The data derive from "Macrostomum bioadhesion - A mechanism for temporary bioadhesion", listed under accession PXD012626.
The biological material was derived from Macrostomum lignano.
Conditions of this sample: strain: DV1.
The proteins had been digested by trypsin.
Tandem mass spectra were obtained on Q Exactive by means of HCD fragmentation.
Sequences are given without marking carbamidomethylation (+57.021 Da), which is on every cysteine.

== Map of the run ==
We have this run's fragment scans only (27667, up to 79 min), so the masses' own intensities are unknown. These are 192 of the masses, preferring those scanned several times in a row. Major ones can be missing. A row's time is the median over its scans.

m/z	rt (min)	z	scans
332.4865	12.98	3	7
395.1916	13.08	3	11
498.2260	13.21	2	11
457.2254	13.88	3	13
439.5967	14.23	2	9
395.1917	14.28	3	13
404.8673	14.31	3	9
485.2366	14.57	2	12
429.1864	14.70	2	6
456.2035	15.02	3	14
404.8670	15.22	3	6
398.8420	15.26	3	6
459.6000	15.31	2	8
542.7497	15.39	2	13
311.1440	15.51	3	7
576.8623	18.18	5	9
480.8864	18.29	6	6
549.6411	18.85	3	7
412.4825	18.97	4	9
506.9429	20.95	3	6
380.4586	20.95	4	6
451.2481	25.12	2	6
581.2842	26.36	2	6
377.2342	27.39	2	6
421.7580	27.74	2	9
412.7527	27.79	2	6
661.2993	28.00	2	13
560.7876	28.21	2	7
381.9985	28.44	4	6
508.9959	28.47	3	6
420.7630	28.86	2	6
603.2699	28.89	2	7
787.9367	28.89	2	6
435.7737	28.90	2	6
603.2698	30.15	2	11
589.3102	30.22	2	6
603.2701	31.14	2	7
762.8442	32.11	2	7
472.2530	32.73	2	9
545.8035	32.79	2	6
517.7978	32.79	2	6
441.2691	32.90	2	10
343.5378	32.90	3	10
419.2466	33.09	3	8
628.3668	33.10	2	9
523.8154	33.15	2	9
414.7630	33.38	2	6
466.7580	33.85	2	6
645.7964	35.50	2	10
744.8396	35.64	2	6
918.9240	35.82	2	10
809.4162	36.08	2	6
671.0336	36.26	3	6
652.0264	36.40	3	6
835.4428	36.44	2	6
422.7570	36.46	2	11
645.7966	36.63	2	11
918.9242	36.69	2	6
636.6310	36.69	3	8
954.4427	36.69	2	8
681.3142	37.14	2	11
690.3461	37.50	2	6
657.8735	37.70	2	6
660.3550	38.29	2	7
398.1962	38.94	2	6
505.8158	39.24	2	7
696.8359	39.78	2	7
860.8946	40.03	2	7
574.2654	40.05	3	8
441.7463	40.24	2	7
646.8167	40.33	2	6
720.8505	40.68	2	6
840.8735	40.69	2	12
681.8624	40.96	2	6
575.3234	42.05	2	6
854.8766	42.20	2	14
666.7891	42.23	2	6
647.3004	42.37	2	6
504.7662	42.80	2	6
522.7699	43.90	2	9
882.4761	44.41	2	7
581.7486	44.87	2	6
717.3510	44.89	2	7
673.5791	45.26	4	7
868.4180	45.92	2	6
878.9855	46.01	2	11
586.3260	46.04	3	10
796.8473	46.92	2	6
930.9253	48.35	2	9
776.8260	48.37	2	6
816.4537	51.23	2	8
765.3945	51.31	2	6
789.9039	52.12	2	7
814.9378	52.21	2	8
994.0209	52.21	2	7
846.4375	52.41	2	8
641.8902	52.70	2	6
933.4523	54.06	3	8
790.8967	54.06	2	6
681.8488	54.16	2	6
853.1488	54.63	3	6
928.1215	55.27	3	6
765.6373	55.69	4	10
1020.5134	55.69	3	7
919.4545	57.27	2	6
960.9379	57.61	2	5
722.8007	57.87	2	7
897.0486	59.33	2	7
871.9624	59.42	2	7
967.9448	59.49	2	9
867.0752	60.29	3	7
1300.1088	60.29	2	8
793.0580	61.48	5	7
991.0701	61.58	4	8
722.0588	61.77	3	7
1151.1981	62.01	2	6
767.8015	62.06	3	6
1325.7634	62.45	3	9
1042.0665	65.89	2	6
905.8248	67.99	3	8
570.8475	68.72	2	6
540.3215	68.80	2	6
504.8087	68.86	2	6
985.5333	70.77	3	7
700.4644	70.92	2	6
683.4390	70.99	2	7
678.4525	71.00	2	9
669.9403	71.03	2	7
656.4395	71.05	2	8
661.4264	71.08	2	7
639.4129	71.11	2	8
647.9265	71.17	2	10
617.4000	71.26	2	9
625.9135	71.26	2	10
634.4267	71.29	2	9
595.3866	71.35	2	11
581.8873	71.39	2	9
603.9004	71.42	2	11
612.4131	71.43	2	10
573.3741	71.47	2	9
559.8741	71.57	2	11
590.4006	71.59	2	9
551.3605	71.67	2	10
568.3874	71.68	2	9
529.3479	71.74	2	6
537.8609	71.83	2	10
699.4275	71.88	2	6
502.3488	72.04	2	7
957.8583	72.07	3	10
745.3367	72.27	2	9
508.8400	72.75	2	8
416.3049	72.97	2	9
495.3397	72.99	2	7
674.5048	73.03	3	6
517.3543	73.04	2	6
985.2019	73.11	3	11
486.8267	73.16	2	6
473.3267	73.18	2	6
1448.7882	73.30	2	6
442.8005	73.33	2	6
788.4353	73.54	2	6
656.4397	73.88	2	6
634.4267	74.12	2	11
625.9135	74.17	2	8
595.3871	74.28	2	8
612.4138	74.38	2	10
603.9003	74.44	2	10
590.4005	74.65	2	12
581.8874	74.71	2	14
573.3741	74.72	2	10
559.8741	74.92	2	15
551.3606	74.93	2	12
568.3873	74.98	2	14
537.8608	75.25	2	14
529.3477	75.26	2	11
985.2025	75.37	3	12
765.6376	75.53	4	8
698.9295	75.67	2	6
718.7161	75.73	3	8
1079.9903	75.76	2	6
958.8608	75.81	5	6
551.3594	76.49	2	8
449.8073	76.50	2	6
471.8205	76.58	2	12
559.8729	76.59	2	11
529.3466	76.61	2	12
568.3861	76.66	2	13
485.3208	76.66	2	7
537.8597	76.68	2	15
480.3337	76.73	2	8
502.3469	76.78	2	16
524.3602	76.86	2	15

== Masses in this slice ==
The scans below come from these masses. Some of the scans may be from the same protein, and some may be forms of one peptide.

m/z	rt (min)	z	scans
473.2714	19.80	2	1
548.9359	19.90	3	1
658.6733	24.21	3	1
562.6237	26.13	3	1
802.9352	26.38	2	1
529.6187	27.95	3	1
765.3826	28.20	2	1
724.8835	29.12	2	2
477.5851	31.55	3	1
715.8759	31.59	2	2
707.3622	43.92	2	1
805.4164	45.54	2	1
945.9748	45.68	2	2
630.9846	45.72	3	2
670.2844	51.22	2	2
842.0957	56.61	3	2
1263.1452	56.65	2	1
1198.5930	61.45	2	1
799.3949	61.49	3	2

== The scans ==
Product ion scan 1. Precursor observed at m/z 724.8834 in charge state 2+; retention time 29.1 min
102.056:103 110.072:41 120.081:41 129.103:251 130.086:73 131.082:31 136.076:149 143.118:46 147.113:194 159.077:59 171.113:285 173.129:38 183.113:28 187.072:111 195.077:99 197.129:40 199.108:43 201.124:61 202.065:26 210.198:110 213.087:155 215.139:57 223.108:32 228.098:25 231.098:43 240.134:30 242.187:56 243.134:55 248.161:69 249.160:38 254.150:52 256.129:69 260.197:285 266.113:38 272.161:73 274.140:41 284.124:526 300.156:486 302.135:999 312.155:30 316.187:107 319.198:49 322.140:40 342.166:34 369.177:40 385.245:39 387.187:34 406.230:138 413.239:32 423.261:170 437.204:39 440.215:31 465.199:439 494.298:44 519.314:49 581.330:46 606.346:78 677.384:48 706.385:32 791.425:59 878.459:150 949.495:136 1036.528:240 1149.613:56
Peaks accounted for: imm(E) = 102.056 | y1-18 = 129.103 | y1-17 = 130.086 | a2 = 143.118 | y1 = 147.113 | b2 = 171.113 | y2 = 248.161 | a3 = 272.161 | b3 = 300.156 | y3 = 319.198 | a4 = 385.245 | int(GELS) = 387.187 | y4 = 406.230 | b4 = 413.239 | y5 = 519.314 | y6 = 606.346 | y7 = 677.384 | y8 = 791.425 | y9 = 878.459 | y10 = 949.495 | y11 = 1036.528 | y12 = 1149.613
Leading candidate: IGELSASNASLSATK [almost certain]
Source protein: Myosin heavy chain (BOX15_Mlig030327g1, A0A267EE99)

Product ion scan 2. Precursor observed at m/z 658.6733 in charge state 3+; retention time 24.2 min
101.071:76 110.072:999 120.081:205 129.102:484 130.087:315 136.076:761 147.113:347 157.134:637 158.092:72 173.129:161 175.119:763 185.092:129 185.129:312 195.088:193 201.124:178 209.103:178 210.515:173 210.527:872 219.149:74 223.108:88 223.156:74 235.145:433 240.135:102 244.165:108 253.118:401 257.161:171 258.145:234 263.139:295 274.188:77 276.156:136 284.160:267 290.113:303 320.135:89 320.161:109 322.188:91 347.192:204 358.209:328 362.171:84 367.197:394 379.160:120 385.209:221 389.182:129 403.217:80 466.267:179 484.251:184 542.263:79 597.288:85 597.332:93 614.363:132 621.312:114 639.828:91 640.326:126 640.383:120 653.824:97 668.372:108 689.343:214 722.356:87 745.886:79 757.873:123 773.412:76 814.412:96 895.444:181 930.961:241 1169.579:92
Peaks accounted for: imm(Q) = 101.071 | imm(H) = 110.072 | y1-18 = 129.102 | y1-17 = 130.087 | y1 = 147.113 | a2 = 157.134 | b2 = 185.129 | y2-18 = 258.145 | y2 = 276.156 | int(HAL) = 322.188 | y3 = 347.192 | y7^2 = 403.217 | y4 = 484.251 | y5 = 597.332 | b11^2 = 653.824 | y6 = 668.372 | b12^2 = 689.343 | b13^2 = 745.886 | y13^2 = 773.412 | b14^2 = 814.412 | y15^2 = 895.444 | y16^2 = 930.961 | b10 = 1169.579
Leading candidate: LADEVRVEQEHALHAEK [almost certain]
Source protein: Myosin heavy chain (BOX15_Mlig030327g1, A0A267EE99)

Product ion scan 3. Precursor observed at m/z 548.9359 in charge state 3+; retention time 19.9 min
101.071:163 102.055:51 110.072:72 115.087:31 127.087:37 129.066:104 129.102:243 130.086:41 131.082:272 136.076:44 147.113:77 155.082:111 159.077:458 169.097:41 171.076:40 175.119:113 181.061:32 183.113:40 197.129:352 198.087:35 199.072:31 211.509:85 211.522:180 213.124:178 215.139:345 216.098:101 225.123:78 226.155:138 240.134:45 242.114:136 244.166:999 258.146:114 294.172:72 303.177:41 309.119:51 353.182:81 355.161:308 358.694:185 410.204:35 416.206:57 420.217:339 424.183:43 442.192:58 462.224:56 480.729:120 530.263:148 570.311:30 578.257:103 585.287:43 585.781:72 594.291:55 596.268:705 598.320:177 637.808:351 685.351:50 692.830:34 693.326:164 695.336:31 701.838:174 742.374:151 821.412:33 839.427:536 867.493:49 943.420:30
Peaks accounted for: imm(Q) = 101.071 | a1 = 102.055 | y1 = 175.119 | a2 = 215.139 | b2-18 = 225.123 | y4^2 = 294.172 | y2 = 303.177 | b3-18 = 353.182 | y5^2 = 358.694 | y6^2 = 416.206 | y7^2 = 480.729 | y8^2 = 530.263 | y4-17 = 570.311 | y9-18^2 = 585.287 | y9-17^2 = 585.781 | y9^2 = 594.291 | y10^2 = 637.808 | b6 = 685.351 | y11-18^2 = 692.830 | y11-17^2 = 693.326 | y11^2 = 701.838 | y7-17 = 943.420
Leading candidate: EIQSQVEDEQRQR [almost certain]
Source protein: Myosin heavy chain (BOX15_Mlig030327g1, A0A267EE99)

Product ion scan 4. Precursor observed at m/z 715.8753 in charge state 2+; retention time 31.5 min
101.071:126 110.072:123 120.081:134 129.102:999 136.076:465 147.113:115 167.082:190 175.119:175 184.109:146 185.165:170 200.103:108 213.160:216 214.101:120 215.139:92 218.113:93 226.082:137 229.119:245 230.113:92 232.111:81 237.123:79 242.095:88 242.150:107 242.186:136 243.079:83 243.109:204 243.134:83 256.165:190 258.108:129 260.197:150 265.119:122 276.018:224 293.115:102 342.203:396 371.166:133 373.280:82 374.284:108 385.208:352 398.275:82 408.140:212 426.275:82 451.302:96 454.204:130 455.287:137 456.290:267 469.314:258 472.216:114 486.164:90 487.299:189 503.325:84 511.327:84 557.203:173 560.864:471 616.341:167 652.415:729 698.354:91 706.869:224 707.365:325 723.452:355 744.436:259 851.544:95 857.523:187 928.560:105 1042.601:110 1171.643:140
Peaks accounted for: a1 = 101.071 | y1 = 175.119 | a2 = 232.111 | b2-18 = 242.095 | b2-17 = 243.079 | b4-17 = 486.164 | y4 = 487.299 | b5-17 = 557.203 | y5 = 616.341 | prec-18^2 = 706.869 | prec-17^2 = 707.365 | y6 = 744.436 | y7 = 857.523 | y8 = 928.560 | y9 = 1042.601 | y10 = 1171.643
Leading candidate: QMENALKELQAR [almost certain]
Source protein: Myosin heavy chain (BOX15_Mlig030327g1, A0A267EE99)

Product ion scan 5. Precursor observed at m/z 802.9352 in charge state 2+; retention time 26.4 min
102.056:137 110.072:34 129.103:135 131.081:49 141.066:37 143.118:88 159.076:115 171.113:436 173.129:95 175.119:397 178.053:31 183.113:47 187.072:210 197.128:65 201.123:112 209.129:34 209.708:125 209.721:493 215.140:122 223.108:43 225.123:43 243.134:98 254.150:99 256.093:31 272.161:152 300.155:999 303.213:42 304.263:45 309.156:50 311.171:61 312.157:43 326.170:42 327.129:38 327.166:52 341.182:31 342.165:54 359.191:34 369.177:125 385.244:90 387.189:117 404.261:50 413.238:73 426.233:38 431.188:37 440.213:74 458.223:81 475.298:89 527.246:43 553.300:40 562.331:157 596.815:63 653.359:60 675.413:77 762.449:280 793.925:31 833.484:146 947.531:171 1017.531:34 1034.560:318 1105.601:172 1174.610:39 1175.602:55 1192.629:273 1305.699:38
Compared with scan 1, this peptide measures about 156.10 Da heavier. Recurring here: scan 1's b2, b3 and b4. Moved by the same mass: that scan's y1 to 303.213 (y2 here), y2 to 404.261 (y3 here), y3 to 475.298 (y4 here), y4 to 562.331 (y5 here), y5 to 675.413 (y6 here).
Peaks accounted for: imm(E) = 102.056 | int(SA-28) = 131.081 | int(SA-18) = 141.066 | a2 = 143.118 | int(SA) = 159.076 | b2 = 171.113 | int(LS-28) = 173.129 | y1 = 175.119 | int(LS-18) = 183.113 | int(GE) = 187.072 | int(LS) = 201.123 | int(EL-28) = 215.140 | int(EL-18) = 225.123 | int(EL) = 243.134 | a3 = 272.161 | b3 = 300.155 | y2 = 303.213 | int(LSAS) = 359.191 | a4 = 385.244 | int(GELS) = 387.189 | y3 = 404.261 | b4 = 413.238 | y4 = 475.298 | y11^2 = 553.300 | y5 = 562.331 | y12^2 = 596.815 | y13^2 = 653.359 | y6 = 675.413 | y7 = 762.449 | prec-18^2 = 793.925 | y8 = 833.484 | y9 = 947.531 | y10-17 = 1017.531 | y10 = 1034.560 | y11 = 1105.601 | y12-18 = 1174.610 | y12-17 = 1175.602 | y12 = 1192.629 | y13 = 1305.699
Leading candidate: IGELSASNASLSATKR [almost certain]
Source protein: Myosin heavy chain (BOX15_Mlig030327g1, A0A267EE99)

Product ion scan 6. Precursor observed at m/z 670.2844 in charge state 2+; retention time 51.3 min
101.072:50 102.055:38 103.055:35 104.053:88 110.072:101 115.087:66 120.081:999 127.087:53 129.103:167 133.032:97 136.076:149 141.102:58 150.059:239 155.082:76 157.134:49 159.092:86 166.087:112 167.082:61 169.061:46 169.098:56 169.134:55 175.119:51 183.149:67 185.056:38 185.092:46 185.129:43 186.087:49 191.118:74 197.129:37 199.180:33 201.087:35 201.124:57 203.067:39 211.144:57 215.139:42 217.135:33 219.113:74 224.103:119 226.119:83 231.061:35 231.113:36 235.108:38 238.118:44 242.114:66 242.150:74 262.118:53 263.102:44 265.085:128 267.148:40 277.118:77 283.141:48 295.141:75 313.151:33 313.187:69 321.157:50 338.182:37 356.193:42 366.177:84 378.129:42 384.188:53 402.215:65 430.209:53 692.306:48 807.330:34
Peaks accounted for: imm(M) = 104.053 | imm(F) = 120.081 | a2 = 127.087 | int(AP-28) = 141.102 | y1 = 150.059 | b2 = 155.082 | int(PS-18) = 167.082 | int(AP) = 169.098 | int(PS) = 185.092 | int(AGG) = 186.087 | int(DD-28) = 203.067 | b3-18 = 224.103 | int(PAG) = 226.119 | int(DD) = 231.061 | int(FD-28) = 235.108 | b3 = 242.114 | int(GGF) = 262.118 | int(FD) = 263.102 | y2 = 265.085 | int(PAGG) = 283.141 | b4-18 = 295.141 | b4 = 313.151 | a5 = 356.193 | b5-18 = 366.177 | int(FDD) = 378.129 | b5 = 384.188 | int(PAGGF) = 430.209
Leading candidate: GPSAAPAGGFFDDM [highly likely]
Source protein: Myosin heavy chain (BOX15_Mlig030327g1, A0A267EE99)

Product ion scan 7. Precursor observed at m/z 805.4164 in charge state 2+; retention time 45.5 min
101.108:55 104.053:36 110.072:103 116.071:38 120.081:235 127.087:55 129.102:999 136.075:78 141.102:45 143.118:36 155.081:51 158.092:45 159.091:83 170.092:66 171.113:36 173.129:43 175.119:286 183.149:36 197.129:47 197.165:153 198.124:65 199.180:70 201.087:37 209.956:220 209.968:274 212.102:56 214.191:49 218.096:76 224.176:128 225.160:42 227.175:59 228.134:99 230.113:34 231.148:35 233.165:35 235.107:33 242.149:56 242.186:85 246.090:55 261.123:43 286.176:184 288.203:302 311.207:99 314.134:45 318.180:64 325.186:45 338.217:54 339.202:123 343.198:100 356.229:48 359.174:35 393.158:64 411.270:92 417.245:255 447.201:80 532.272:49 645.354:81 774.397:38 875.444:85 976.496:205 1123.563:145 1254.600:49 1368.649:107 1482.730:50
Peaks accounted for: a1 = 101.108 | imm(M) = 104.053 | imm(F) = 120.081 | y1-17 = 158.092 | y1 = 175.119 | a2 = 214.191 | b2-18 = 224.176 | b2-17 = 225.160 | b2 = 242.186 | y2 = 288.203 | b3-18 = 338.217 | b3-17 = 339.202 | b3 = 356.229 | int(LNM) = 359.174 | int(NMF) = 393.158 | y3 = 417.245 | y4 = 532.272 | y5 = 645.354 | y6 = 774.397 | y7 = 875.444 | y8 = 976.496 | y9 = 1123.563 | y10 = 1254.600 | y11 = 1368.649
Leading candidate: KLNMFTTELDELR [almost certain]
Source protein: Myosin heavy chain (BOX15_Mlig030327g1, A0A267EE99)

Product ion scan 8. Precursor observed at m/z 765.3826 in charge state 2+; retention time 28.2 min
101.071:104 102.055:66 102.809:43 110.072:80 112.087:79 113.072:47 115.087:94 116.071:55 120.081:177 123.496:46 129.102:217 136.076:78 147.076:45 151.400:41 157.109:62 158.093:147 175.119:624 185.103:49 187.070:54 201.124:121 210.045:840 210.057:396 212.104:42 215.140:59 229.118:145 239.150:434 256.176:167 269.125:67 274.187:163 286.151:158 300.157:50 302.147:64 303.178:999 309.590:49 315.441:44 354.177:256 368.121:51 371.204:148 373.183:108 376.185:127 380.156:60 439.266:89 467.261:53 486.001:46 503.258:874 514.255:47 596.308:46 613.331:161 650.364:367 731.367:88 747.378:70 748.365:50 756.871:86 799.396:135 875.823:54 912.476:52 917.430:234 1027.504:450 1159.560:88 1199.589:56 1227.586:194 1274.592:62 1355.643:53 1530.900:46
Peaks accounted for: imm(Q) = 101.071 | imm(E) = 102.055 | imm(R-17) = 112.087 | y1-18 = 157.109 | y1-17 = 158.093 | y1 = 175.119 | int(EG) = 187.070 | int(DL-28) = 201.124 | int(DL) = 229.118 | b2-17 = 239.150 | b2 = 256.176 | y2-17 = 286.151 | int(LEG) = 300.157 | y2 = 303.178 | b3-17 = 354.177 | b3 = 371.204 | b4-17 = 467.261 | y4 = 503.258 | b9^2 = 514.255 | b5-17 = 596.308 | b5 = 613.331 | y6 = 731.367 | prec-17^2 = 756.871 | b7 = 799.396 | b8 = 912.476 | y8 = 917.430 | b9 = 1027.504 | y10 = 1159.560 | a11 = 1199.589 | b11 = 1227.586 | y11 = 1274.592 | b12 = 1355.643
Leading candidate: VRDLEGELDAEQR [almost certain]
Source protein: Myosin heavy chain (BOX15_Mlig030327g1, A0A267EE99)

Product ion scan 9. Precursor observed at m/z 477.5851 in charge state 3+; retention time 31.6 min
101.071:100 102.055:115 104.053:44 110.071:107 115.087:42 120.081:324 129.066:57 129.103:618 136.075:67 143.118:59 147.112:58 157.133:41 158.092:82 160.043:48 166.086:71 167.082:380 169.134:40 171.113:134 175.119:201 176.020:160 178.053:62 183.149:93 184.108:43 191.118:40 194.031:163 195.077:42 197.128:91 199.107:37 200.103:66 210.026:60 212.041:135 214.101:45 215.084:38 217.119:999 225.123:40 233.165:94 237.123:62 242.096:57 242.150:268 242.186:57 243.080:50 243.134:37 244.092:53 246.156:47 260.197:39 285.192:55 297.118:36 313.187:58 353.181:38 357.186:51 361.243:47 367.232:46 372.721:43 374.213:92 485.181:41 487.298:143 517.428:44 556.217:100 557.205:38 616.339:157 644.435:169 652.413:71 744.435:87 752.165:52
The same neutral mass as scan 4, at another charge and at about the same time. Shared peaks include that scan's y1, y4, y5 and y6.
Peaks accounted for: a1 = 101.071 | imm(E) = 102.055 | imm(M) = 104.053 | y1-17 = 158.092 | y1 = 175.119 | b2-18 = 242.096 | b2-17 = 243.080 | y2 = 246.156 | y3-17 = 357.186 | y6^2 = 372.721 | y3 = 374.213 | b4-18 = 485.181 | y4 = 487.298 | b5-18 = 556.217 | b5-17 = 557.205 | y5 = 616.339 | y6 = 744.435
Leading candidate: QMENALKELQAR [almost certain]
Source protein: Myosin heavy chain (BOX15_Mlig030327g1, A0A267EE99)

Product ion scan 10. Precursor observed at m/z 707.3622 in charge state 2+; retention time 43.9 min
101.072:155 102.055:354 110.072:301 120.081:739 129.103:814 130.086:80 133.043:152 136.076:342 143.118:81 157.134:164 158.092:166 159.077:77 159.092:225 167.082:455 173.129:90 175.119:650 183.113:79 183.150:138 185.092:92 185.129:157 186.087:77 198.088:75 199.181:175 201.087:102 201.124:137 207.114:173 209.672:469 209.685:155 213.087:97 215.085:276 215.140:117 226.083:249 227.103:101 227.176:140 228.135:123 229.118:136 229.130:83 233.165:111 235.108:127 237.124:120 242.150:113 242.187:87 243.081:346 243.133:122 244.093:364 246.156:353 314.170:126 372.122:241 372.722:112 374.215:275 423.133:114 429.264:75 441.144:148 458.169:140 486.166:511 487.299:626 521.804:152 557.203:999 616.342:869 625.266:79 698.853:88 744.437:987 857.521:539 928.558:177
Relative to scan 9, this peptide measures about 17.02 Da lighter. Shared peaks include scan 9's y1, y2, y3, y4, y5, y6 and y6^2.
Peaks accounted for: imm(Q) = 101.072 | imm(E) = 102.055 | int(AL-28) = 157.134 | y1-17 = 158.092 | y1 = 175.119 | int(AL) = 185.129 | int(NA) = 186.087 | a2 = 215.085 | int(EL-28) = 215.140 | int(EN-18) = 226.083 | y2-17 = 229.130 | int(LQ) = 242.150 | int(LK) = 242.187 | b2 = 243.081 | int(EL) = 243.133 | int(EN) = 244.093 | y2 = 246.156 | b3 = 372.122 | y6^2 = 372.722 | y3 = 374.215 | y7^2 = 429.264 | a4 = 458.169 | b4 = 486.166 | y4 = 487.299 | y9^2 = 521.804 | b5 = 557.203 | y5 = 616.342 | prec-17^2 = 698.853 | y6 = 744.437 | y7 = 857.521 | y8 = 928.558
Leading candidate: [Gln->pyro-Glu]-QMENALKELQAR [almost certain]
Source protein: Myosin heavy chain (BOX15_Mlig030327g1, A0A267EE99)

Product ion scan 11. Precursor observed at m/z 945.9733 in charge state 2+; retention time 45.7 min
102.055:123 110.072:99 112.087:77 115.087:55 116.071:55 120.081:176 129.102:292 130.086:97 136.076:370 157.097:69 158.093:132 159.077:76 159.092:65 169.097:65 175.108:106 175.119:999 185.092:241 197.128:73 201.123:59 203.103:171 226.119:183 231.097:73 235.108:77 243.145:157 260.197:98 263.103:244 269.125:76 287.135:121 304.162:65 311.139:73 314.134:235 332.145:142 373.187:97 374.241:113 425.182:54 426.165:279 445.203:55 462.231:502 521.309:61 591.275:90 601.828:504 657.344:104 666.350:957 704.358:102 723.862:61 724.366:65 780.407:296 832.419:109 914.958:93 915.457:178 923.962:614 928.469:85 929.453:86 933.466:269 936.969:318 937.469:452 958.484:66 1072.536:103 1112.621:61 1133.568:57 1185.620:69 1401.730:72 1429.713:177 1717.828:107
Peaks accounted for: imm(E) = 102.055 | imm(R-17) = 112.087 | y1-17 = 158.093 | int(SA) = 159.077 | a2 = 175.108 | y1 = 175.119 | b2-18 = 185.092 | b2 = 203.103 | int(TE) = 231.097 | y2-17 = 287.135 | y2 = 304.162 | b3-18 = 314.134 | b3 = 332.145 | y4-17 = 445.203 | y4 = 462.231 | y5 = 591.275 | y10^2 = 601.828 | y11-18^2 = 657.344 | y11^2 = 666.350 | y6 = 704.358 | y12^2 = 723.862 | y12^2 13C = 724.366 | y13^2 = 780.407 | y7 = 832.419 | y8-18 = 915.457 | y8 = 933.466 | prec-18^2 = 936.969 | prec-17^2 = 937.469 | b8 = 958.484 | y9-17 = 1072.536 | y10-17 = 1185.620 | a12 = 1401.730 | b12 = 1429.713
Leading candidate: TTELDELRTQLESAER [almost certain]
Source protein: Myosin heavy chain (BOX15_Mlig030327g1, A0A267EE99)

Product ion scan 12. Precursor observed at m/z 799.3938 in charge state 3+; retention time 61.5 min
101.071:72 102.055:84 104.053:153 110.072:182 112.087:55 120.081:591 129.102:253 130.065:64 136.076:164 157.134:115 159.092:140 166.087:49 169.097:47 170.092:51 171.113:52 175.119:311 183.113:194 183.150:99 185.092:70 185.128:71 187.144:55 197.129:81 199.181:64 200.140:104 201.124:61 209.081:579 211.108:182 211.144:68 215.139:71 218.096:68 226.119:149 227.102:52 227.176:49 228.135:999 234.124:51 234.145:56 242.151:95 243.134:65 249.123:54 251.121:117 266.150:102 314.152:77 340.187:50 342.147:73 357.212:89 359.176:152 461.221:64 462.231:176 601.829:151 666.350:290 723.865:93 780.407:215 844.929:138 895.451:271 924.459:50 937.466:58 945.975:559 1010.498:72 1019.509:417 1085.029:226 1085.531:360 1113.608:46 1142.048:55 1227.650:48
Relative to scan 11, this peptide measures about 505.23 Da heavier. Recurring here: scan 11's y1, y4, y10^2, y11^2, y12^2 and y13^2.
Peaks accounted for: imm(Q) = 101.071 | imm(E) = 102.055 | imm(M) = 104.053 | imm(R-17) = 112.087 | imm(F) = 120.081 | y1 = 175.119 | a2 = 200.140 | b2-17 = 211.108 | int(EL-28) = 215.139 | b2 = 228.135 | int(QL) = 242.151 | int(EL) = 243.134 | int(FT) = 249.123 | b3-17 = 342.147 | b3 = 359.176 | y4 = 462.231 | y10^2 = 601.829 | y11^2 = 666.350 | y12^2 = 723.865 | y13^2 = 780.407 | y14^2 = 844.929 | y15^2 = 895.451 | y16-17^2 = 937.466 | y16^2 = 945.975 | y17-18^2 = 1010.498 | y17^2 = 1019.509 | y18^2 = 1085.029 | y18^2 13C = 1085.531 | y19^2 = 1142.048
Leading candidate: LNMFTTELDELRTQLESAER [almost certain]
Source protein: Myosin heavy chain (BOX15_Mlig030327g1, A0A267EE99)

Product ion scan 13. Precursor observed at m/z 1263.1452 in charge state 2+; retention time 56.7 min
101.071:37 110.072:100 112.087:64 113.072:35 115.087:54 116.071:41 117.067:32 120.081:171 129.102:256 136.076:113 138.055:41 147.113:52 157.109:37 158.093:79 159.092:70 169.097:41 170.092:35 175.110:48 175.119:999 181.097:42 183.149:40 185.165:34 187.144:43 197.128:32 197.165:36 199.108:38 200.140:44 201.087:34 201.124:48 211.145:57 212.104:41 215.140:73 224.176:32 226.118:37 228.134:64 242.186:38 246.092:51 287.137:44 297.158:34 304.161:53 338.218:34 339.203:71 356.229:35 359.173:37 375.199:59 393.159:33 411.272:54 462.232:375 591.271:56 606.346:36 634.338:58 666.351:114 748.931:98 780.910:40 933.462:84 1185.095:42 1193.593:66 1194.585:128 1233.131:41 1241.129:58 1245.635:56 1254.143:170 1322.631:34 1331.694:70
Peaks accounted for: imm(Q) = 101.071 | imm(R-17) = 112.087 | imm(F) = 120.081 | y1-18 = 157.109 | y1-17 = 158.093 | y1 = 175.119 | int(LN-28) = 200.140 | int(AE) = 201.087 | b2-18 = 224.176 | int(LN) = 228.134 | b2 = 242.186 | int(NM) = 246.092 | y2-17 = 287.137 | y2 = 304.161 | b3-18 = 338.218 | b3-17 = 339.203 | b3 = 356.229 | int(LNM) = 359.173 | y3 = 375.199 | int(NMF) = 393.159 | y4 = 462.232 | y5 = 591.271 | a5 = 606.346 | b5 = 634.338 | y11^2 = 666.351 | y8 = 933.462 | b10 = 1193.593 | b11 = 1322.631 | y11 = 1331.694
Leading candidate: KLNMFTTELDELRTQLESAER at M+1 [almost certain]
Source protein: Myosin heavy chain (BOX15_Mlig030327g1, A0A267EE99)

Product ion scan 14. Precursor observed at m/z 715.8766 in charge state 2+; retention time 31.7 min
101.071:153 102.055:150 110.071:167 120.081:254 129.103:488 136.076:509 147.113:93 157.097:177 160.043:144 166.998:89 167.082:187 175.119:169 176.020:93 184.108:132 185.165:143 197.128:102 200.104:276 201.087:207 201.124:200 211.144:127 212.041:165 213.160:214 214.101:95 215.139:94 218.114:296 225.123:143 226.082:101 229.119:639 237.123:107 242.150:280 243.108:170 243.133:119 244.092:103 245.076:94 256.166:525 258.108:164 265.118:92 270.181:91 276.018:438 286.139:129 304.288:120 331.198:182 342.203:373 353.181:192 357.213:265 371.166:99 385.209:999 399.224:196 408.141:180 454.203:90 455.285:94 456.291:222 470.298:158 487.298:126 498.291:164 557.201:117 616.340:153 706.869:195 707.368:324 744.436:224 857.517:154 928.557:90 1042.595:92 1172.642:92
The same precursor as scan 4 and at about the same time. The peaks in common include scan 4's y1, y4, y5, y6, y7, y8 and y9.
Peaks accounted for: a1 = 101.071 | imm(E) = 102.055 | y1 = 175.119 | y4 = 487.298 | b5-17 = 557.201 | y5 = 616.340 | prec-18^2 = 706.869 | prec-18^2 13C = 707.368 | y6 = 744.436 | y7 = 857.517 | y8 = 928.557 | y9 = 1042.595
Leading candidate: QMENALKELQAR [highly likely]
Source protein: Myosin heavy chain (BOX15_Mlig030327g1, A0A267EE99)

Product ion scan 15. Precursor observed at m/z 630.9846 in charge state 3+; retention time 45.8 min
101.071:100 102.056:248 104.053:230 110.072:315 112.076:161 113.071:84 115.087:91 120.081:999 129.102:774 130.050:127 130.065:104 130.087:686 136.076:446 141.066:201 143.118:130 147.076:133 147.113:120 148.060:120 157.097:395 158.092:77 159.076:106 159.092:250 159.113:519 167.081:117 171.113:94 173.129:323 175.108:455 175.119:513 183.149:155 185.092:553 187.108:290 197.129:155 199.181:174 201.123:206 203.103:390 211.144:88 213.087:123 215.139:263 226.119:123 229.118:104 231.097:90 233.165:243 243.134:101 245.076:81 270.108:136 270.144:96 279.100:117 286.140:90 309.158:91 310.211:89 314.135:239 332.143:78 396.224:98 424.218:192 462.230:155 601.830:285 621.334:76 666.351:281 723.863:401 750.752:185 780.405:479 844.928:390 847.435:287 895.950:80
Same neutral mass as scan 11, at another charge and at about the same time. Shared peaks include that scan's b2, b3, y1, y4, y10^2, y11^2, y12^2 and y13^2.
Peaks accounted for: imm(Q) = 101.071 | imm(E) = 102.056 | y1-17 = 158.092 | a2 = 175.108 | y1 = 175.119 | b2-18 = 185.092 | b2 = 203.103 | b3-18 = 314.135 | b3 = 332.143 | y4 = 462.230 | y10^2 = 601.830 | y11^2 = 666.351 | y12^2 = 723.863 | y13^2 = 780.405 | y14^2 = 844.928
Leading candidate: TTELDELRTQLESAER [highly likely]
Source protein: Myosin heavy chain (BOX15_Mlig030327g1, A0A267EE99)

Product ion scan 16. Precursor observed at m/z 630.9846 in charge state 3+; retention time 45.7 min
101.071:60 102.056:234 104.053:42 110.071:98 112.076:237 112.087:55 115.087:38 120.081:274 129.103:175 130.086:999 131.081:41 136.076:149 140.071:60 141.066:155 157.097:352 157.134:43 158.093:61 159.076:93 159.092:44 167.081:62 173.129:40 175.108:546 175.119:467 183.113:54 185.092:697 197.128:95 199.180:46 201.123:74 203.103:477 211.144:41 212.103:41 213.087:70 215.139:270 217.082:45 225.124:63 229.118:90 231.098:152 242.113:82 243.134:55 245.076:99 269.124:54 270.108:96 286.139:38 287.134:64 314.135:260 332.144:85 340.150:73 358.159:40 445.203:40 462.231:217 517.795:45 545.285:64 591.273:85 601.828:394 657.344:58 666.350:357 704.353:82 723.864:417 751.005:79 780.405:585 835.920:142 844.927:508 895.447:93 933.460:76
The same precursor as scan 15 and at about the same time. Shared peaks include scan 15's b3, y1, y4, y10^2, y11^2, y12^2, y13^2 and y14^2.
Peaks accounted for: imm(Q) = 101.071 | imm(E) = 102.056 | imm(R-17) = 112.087 | int(SA-28) = 131.081 | int(SA-18) = 141.066 | y1-17 = 158.093 | int(SA) = 159.076 | a2 = 175.108 | y1 = 175.119 | b2-18 = 185.092 | int(LD-28) = 201.123 | b2 = 203.103 | int(TE-18) = 213.087 | int(EL-28) = 215.139 | int(ES) = 217.082 | int(EL-18) = 225.124 | int(LD) = 229.118 | int(TE) = 231.098 | int(EL) = 243.134 | int(DE) = 245.076 | y2-17 = 287.134 | b3-18 = 314.135 | b3 = 332.144 | int(ELD-18) = 340.150 | int(ELD) = 358.159 | y4-17 = 445.203 | y4 = 462.231 | y9^2 = 545.285 | y5 = 591.273 | y10^2 = 601.828 | y11-18^2 = 657.344 | y11^2 = 666.350 | y6 = 704.353 | y12^2 = 723.864 | y13^2 = 780.405 | y14-18^2 = 835.920 | y14^2 = 844.927 | y15^2 = 895.447 | y8 = 933.460
Leading candidate: TTELDELRTQLESAER [almost certain]
Source protein: Myosin heavy chain (BOX15_Mlig030327g1, A0A267EE99)

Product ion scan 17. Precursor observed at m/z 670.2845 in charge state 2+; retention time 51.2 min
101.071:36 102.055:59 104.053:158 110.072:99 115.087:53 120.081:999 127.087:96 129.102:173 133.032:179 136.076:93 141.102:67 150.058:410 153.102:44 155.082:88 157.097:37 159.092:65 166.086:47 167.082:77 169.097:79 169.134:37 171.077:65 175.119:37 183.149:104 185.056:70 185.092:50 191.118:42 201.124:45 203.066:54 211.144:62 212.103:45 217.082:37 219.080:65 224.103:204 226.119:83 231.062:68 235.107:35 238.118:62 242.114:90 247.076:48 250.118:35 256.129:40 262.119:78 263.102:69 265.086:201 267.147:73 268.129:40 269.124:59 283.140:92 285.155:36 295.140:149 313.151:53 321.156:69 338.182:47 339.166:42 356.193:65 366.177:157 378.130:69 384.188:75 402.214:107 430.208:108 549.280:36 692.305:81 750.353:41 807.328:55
The same precursor as scan 6 and at about the same time. Recurring here: that scan's b2, b3, b4, b5, y1 and y2.
Peaks accounted for: imm(M) = 104.053 | imm(F) = 120.081 | a2 = 127.087 | int(AP-28) = 141.102 | y1 = 150.058 | b2 = 155.082 | int(PS-28) = 157.097 | int(PS-18) = 167.082 | int(AP) = 169.097 | int(PS) = 185.092 | int(DD-28) = 203.066 | b3-18 = 224.103 | int(PAG) = 226.119 | int(DD) = 231.062 | int(FD-28) = 235.107 | int(PSA-18) = 238.118 | b3 = 242.114 | y2-18 = 247.076 | int(PSA) = 256.129 | int(GGF) = 262.119 | int(FD) = 263.102 | y2 = 265.086 | int(PAGG) = 283.140 | a4 = 285.155 | b4-18 = 295.140 | b4 = 313.151 | a5 = 356.193 | b5-18 = 366.177 | int(FDD) = 378.130 | b5 = 384.188 | int(PAGGF) = 430.208
Leading candidate: GPSAAPAGGFFDDM [highly likely]
Source protein: Myosin heavy chain (BOX15_Mlig030327g1, A0A267EE99)

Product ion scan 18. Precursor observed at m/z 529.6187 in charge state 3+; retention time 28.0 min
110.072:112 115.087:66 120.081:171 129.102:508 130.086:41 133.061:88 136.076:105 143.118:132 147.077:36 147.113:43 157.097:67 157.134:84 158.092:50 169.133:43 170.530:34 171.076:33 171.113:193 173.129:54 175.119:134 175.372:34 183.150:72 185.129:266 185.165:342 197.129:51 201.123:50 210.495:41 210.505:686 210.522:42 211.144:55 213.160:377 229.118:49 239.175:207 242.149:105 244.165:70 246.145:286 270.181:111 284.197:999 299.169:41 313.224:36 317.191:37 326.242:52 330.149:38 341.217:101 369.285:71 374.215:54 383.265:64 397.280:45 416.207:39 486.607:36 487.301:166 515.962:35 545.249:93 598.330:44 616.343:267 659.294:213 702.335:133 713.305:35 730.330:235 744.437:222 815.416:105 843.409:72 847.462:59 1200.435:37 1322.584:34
Compared with scan 14, the neutral mass is about 156.10 Da heavier. The peaks in common include that scan's y1, y4, y5 and y6.
Peaks accounted for: y1-17 = 158.092 | y1 = 175.119 | int(NAL) = 299.169 | int(ALK) = 313.224 | b5^2 = 330.149 | y3 = 374.215 | b3 = 416.207 | y4 = 487.301 | b4 = 545.249 | y5-18 = 598.330 | y5 = 616.343 | b5 = 659.294 | a6 = 702.335 | b6-17 = 713.305 | b6 = 730.330 | y6 = 744.437 | a7 = 815.416 | b7 = 843.409
Leading candidate: RQMENALKELQAR [almost certain]
Source protein: Myosin heavy chain (BOX15_Mlig030327g1, A0A267EE99)

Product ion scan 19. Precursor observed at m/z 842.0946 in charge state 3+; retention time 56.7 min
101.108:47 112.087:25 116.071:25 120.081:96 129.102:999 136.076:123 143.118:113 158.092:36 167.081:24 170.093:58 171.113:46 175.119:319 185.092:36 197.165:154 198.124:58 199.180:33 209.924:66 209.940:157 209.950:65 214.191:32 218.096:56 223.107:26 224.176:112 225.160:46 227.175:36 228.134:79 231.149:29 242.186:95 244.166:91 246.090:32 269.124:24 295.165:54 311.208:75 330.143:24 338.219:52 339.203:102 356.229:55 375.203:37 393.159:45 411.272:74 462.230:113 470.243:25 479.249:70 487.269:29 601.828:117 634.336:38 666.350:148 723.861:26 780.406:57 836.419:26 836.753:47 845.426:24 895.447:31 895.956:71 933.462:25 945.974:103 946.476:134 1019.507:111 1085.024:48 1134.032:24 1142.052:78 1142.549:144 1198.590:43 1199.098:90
Relative to scan 12, this peptide measures about 128.10 Da heavier. The peaks in common include scan 12's y11^2, y12^2, y13^2, y15^2, y16^2, y17^2, y18^2 and y19^2. Moved by the same mass: scan 12's b2 to 356.229 (b3 here), b3 to 487.269 (b4 here).
Peaks accounted for: a1 = 101.108 | imm(R-17) = 112.087 | imm(F) = 120.081 | y1-17 = 158.092 | y1 = 175.119 | a2 = 214.191 | y4-17^2 = 223.107 | b2-18 = 224.176 | b2-17 = 225.160 | b2 = 242.186 | b3-18 = 338.219 | b3-17 = 339.203 | b3 = 356.229 | y3 = 375.203 | int(NMF) = 393.159 | y4 = 462.230 | b4-17 = 470.243 | b4 = 487.269 | y10^2 = 601.828 | b5 = 634.336 | y11^2 = 666.350 | y12^2 = 723.861 | y13^2 = 780.406 | y15^2 = 895.447 | y8 = 933.462 | y16^2 = 945.974 | y16^2 13C = 946.476 | y17^2 = 1019.507 | y18^2 = 1085.024 | y19^2 = 1142.052 | y19^2 13C = 1142.549 | y20^2 = 1198.590 | y20^2 13C = 1199.098
Leading candidate: KLNMFTTELDELRTQLESAER [almost certain]
Source protein: Myosin heavy chain (BOX15_Mlig030327g1, A0A267EE99)

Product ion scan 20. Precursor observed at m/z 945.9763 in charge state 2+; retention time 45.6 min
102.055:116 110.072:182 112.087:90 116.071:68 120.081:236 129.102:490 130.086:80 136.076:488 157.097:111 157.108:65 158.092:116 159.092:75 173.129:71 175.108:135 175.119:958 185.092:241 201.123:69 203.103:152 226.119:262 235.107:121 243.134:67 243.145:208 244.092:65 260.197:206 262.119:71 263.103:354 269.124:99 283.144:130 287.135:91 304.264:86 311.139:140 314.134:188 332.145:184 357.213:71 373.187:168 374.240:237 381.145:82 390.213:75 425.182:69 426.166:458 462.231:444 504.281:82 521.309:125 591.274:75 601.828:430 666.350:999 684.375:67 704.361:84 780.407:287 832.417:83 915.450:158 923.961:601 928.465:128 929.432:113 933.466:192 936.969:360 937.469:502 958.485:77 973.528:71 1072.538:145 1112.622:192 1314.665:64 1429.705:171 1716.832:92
Same precursor as scan 11 and at about the same time. The peaks in common include that scan's y4, y5, y6, y7, y8, y10^2, y11^2 and y13^2.
Peaks accounted for: imm(E) = 102.055 | imm(R-17) = 112.087 | y1-18 = 157.108 | y1-17 = 158.092 | a2 = 175.108 | y1 = 175.119 | b2-18 = 185.092 | b2 = 203.103 | int(EL) = 243.134 | y2-17 = 287.135 | b3-18 = 314.134 | b3 = 332.145 | y4 = 462.231 | y5 = 591.274 | y10^2 = 601.828 | y11^2 = 666.350 | y6 = 704.361 | y13^2 = 780.407 | y7 = 832.417 | y8-18 = 915.450 | y8 = 933.466 | prec-18^2 = 936.969 | prec-17^2 = 937.469 | b8 = 958.485 | y9-17 = 1072.538 | y11-17 = 1314.665 | b15 = 1716.832
Leading candidate: TTELDELRTQLESAER [almost certain]
Source protein: Myosin heavy chain (BOX15_Mlig030327g1, A0A267EE99)

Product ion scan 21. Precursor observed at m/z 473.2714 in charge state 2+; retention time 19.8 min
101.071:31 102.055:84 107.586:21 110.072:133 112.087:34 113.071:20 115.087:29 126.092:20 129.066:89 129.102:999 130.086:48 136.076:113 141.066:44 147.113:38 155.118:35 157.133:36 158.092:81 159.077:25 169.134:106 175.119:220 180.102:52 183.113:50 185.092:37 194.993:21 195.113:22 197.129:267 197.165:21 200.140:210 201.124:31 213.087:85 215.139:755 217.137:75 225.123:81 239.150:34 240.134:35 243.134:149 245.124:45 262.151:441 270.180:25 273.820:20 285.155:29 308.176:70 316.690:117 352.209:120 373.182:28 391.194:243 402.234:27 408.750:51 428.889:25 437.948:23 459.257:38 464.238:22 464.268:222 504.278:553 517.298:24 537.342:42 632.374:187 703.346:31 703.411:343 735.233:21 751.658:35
Peaks accounted for: a1 = 102.055 | imm(R-17) = 112.087 | y1-17 = 158.092 | y1 = 175.119 | int(AK) = 200.140 | a2 = 215.139 | b2-18 = 225.123 | b2 = 243.134 | y2-17 = 245.124 | y2 = 262.151 | y5-17^2 = 308.176 | y5^2 = 316.690 | y6^2 = 352.209 | y3-18 = 373.182 | y3 = 391.194 | y7^2 = 408.750 | prec-18^2 = 464.268 | y4 = 504.278 | b5-18 = 537.342 | y5 = 632.374 | y6 = 703.411
Leading candidate: ELAKLESR [almost certain]
Source protein: Myosin heavy chain (BOX15_Mlig030327g1, A0A267EE99)

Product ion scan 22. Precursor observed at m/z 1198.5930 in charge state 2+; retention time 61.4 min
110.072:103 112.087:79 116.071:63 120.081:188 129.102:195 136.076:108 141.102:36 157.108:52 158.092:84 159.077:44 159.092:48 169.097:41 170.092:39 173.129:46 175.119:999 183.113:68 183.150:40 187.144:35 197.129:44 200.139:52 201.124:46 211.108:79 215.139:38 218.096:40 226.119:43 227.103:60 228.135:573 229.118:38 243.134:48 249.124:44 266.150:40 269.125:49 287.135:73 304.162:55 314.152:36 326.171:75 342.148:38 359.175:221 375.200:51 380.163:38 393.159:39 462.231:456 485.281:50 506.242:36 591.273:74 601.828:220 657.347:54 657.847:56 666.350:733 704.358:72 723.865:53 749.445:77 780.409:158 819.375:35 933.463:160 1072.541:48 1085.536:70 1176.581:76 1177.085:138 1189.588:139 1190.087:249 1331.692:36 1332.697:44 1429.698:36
The same neutral mass as scan 12, in a different charge state and at about the same time. Shared peaks include scan 12's b2, b3, y1, y4, y10^2, y11^2, y12^2 and y13^2.
Peaks accounted for: imm(R-17) = 112.087 | imm(F) = 120.081 | y1-18 = 157.108 | y1-17 = 158.092 | int(SA) = 159.077 | y1 = 175.119 | a2 = 200.139 | int(LD-28) = 201.124 | b2-17 = 211.108 | int(EL-28) = 215.139 | b2 = 228.135 | int(LD) = 229.118 | int(EL) = 243.134 | int(FT) = 249.124 | y2-17 = 287.135 | y2 = 304.162 | b3-17 = 342.148 | b3 = 359.175 | y3 = 375.200 | int(MFT) = 380.163 | int(NMF) = 393.159 | y4 = 462.231 | b4 = 506.242 | y5 = 591.273 | y10^2 = 601.828 | y11-18^2 = 657.347 | y11-18^2 13C = 657.847 | y11^2 = 666.350 | y6 = 704.358 | y12^2 = 723.865 | y13^2 = 780.409 | b7-18 = 819.375 | y8 = 933.463 | y9-17 = 1072.541 | prec-18^2 = 1189.588 | prec-17^2 = 1190.087 | y11 = 1331.692 | y11 13C = 1332.697 | y12-17 = 1429.698
Leading candidate: LNMFTTELDELRTQLESAER [almost certain]
Source protein: Myosin heavy chain (BOX15_Mlig030327g1, A0A267EE99)

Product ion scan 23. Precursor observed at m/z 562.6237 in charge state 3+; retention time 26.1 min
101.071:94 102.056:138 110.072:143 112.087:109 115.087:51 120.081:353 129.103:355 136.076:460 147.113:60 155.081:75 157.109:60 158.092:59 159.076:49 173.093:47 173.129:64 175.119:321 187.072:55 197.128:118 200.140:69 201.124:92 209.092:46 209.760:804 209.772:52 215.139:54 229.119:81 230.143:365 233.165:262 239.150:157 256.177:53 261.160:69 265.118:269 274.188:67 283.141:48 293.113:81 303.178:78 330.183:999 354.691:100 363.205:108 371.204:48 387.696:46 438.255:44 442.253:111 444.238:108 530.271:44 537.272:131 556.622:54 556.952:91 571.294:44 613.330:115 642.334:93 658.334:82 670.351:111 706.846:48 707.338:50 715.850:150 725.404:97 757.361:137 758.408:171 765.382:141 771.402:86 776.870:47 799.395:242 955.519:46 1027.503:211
Against scan 8, the neutral mass is about 156.10 Da heavier. Recurring here: that scan's b2, b3, b5, b7, b9 and y1.
Peaks accounted for: imm(Q) = 101.071 | imm(E) = 102.056 | imm(R-17) = 112.087 | b2-17^2 = 120.081 | y1-18 = 157.109 | y1-17 = 158.092 | int(EG-28) = 159.076 | y1 = 175.119 | int(EG) = 187.072 | int(DL-28) = 201.124 | int(DL) = 229.119 | y3^2 = 230.143 | b2-17 = 239.150 | b2 = 256.177 | y5^2 = 330.183 | b3 = 371.204 | y6^2 = 387.696 | y3-17 = 442.253 | y7^2 = 444.238 | y9^2 = 537.272 | prec-18^3 = 556.622 | prec-17^3 = 556.952 | y4-17 = 571.294 | b5 = 613.330 | y5-17 = 642.334 | y11^2 = 658.334 | b6 = 670.351 | y12-18^2 = 706.846 | y12-17^2 = 707.338 | y12^2 = 715.850 | y6-17 = 757.361 | a7 = 771.402 | b7 = 799.395 | b9 = 1027.503
Leading candidate: VRDLEGELDAEQRR [almost certain]
Source protein: Myosin heavy chain (BOX15_Mlig030327g1, A0A267EE99)

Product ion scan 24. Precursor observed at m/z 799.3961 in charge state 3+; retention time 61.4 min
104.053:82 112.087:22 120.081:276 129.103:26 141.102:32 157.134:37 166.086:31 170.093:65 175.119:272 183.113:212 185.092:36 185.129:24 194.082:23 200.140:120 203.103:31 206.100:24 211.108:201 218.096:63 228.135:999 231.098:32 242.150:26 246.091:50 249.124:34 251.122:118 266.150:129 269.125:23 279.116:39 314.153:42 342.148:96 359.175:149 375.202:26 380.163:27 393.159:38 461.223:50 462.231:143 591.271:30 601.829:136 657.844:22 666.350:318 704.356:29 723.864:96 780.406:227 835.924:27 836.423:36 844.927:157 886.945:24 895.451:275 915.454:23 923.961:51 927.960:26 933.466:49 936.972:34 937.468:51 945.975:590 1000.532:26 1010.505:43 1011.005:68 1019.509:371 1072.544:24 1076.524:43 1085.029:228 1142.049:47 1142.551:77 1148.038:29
Same neutral mass as scan 22, at another charge and at about the same time. Recurring here: scan 22's y4, y5, y6, y8, y10^2, y11^2, y12^2 and y13^2.
Peaks accounted for: imm(M) = 104.053 | imm(R-17) = 112.087 | imm(F) = 120.081 | y1 = 175.119 | int(TT-18) = 185.092 | a2 = 200.140 | int(TT) = 203.103 | b2-17 = 211.108 | int(NM-28) = 218.096 | b2 = 228.135 | int(TE) = 231.098 | int(QL) = 242.150 | int(NM) = 246.091 | int(FT) = 249.124 | int(MF-28) = 251.122 | int(MF) = 279.116 | b3-17 = 342.148 | b3 = 359.175 | y3 = 375.202 | int(MFT) = 380.163 | int(NMF) = 393.159 | y4 = 462.231 | y5 = 591.271 | y10^2 = 601.829 | y11^2 = 666.350 | y6 = 704.356 | y12^2 = 723.864 | y13^2 = 780.406 | y14-18^2 = 835.924 | y14-18^2 13C = 836.423 | y14^2 = 844.927 | y15-17^2 = 886.945 | y15^2 = 895.451 | y8-18 = 915.454 | y8 = 933.466 | y16-18^2 = 936.972 | y16-17^2 = 937.468 | y16^2 = 945.975 | y17-18^2 = 1010.505 | y17-17^2 = 1011.005 | y17^2 = 1019.509 | y9-17 = 1072.544 | y18-17^2 = 1076.524 | y18^2 = 1085.029 | y19^2 = 1142.049 | y19^2 13C = 1142.551
Leading candidate: LNMFTTELDELRTQLESAER [almost certain]
Source protein: Myosin heavy chain (BOX15_Mlig030327g1, A0A267EE99)

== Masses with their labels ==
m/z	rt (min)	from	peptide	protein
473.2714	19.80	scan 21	ELAKLESR	Myosin heavy chain (A0A267EE99)
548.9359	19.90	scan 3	EIQSQVEDEQRQR	Myosin heavy chain (A0A267EE99)
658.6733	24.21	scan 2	LADEVRVEQEHALHAEK	Myosin heavy chain (A0A267EE99)
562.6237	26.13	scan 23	VRDLEGELDAEQRR	Myosin heavy chain (A0A267EE99)
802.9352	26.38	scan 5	IGELSASNASLSATKR	Myosin heavy chain (A0A267EE99)
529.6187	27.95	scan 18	RQMENALKELQAR	Myosin heavy chain (A0A267EE99)
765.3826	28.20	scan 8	VRDLEGELDAEQR	Myosin heavy chain (A0A267EE99)
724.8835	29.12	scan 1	IGELSASNASLSATK	Myosin heavy chain (A0A267EE99)
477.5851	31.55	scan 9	QMENALKELQAR	Myosin heavy chain (A0A267EE99)
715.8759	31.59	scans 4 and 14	QMENALKELQAR	Myosin heavy chain (A0A267EE99)
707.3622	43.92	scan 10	[Gln->pyro-Glu]-QMENALKELQAR	Myosin heavy chain (A0A267EE99)
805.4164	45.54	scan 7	KLNMFTTELDELR	Myosin heavy chain (A0A267EE99)
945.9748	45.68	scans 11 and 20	TTELDELRTQLESAER	Myosin heavy chain (A0A267EE99)
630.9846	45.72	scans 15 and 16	TTELDELRTQLESAER	Myosin heavy chain (A0A267EE99)
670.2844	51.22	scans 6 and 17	GPSAAPAGGFFDDM	Myosin heavy chain (A0A267EE99)
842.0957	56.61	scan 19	KLNMFTTELDELRTQLESAER	Myosin heavy chain (A0A267EE99)
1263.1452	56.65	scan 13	KLNMFTTELDELRTQLESAER at M+1	Myosin heavy chain (A0A267EE99)
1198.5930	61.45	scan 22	LNMFTTELDELRTQLESAER	Myosin heavy chain (A0A267EE99)
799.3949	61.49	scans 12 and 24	LNMFTTELDELRTQLESAER	Myosin heavy chain (A0A267EE99)

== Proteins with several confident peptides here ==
- Scans 1, 2, 3, 4, 5, 6, 7, 8, 9, 10, 11, 12, 13, 14, 15, 16, 17, 18, 19, 20, 21, 22, 23 and 24: 14 peptides of Myosin heavy chain (BOX15_Mlig030327g1, A0A267EE99). These scans cover residues 1649-1661, 1674-1694, 1710-1725, 1762-1778, 1781-1793, 1808-1829 and 1930-1943 of its 1943 residues.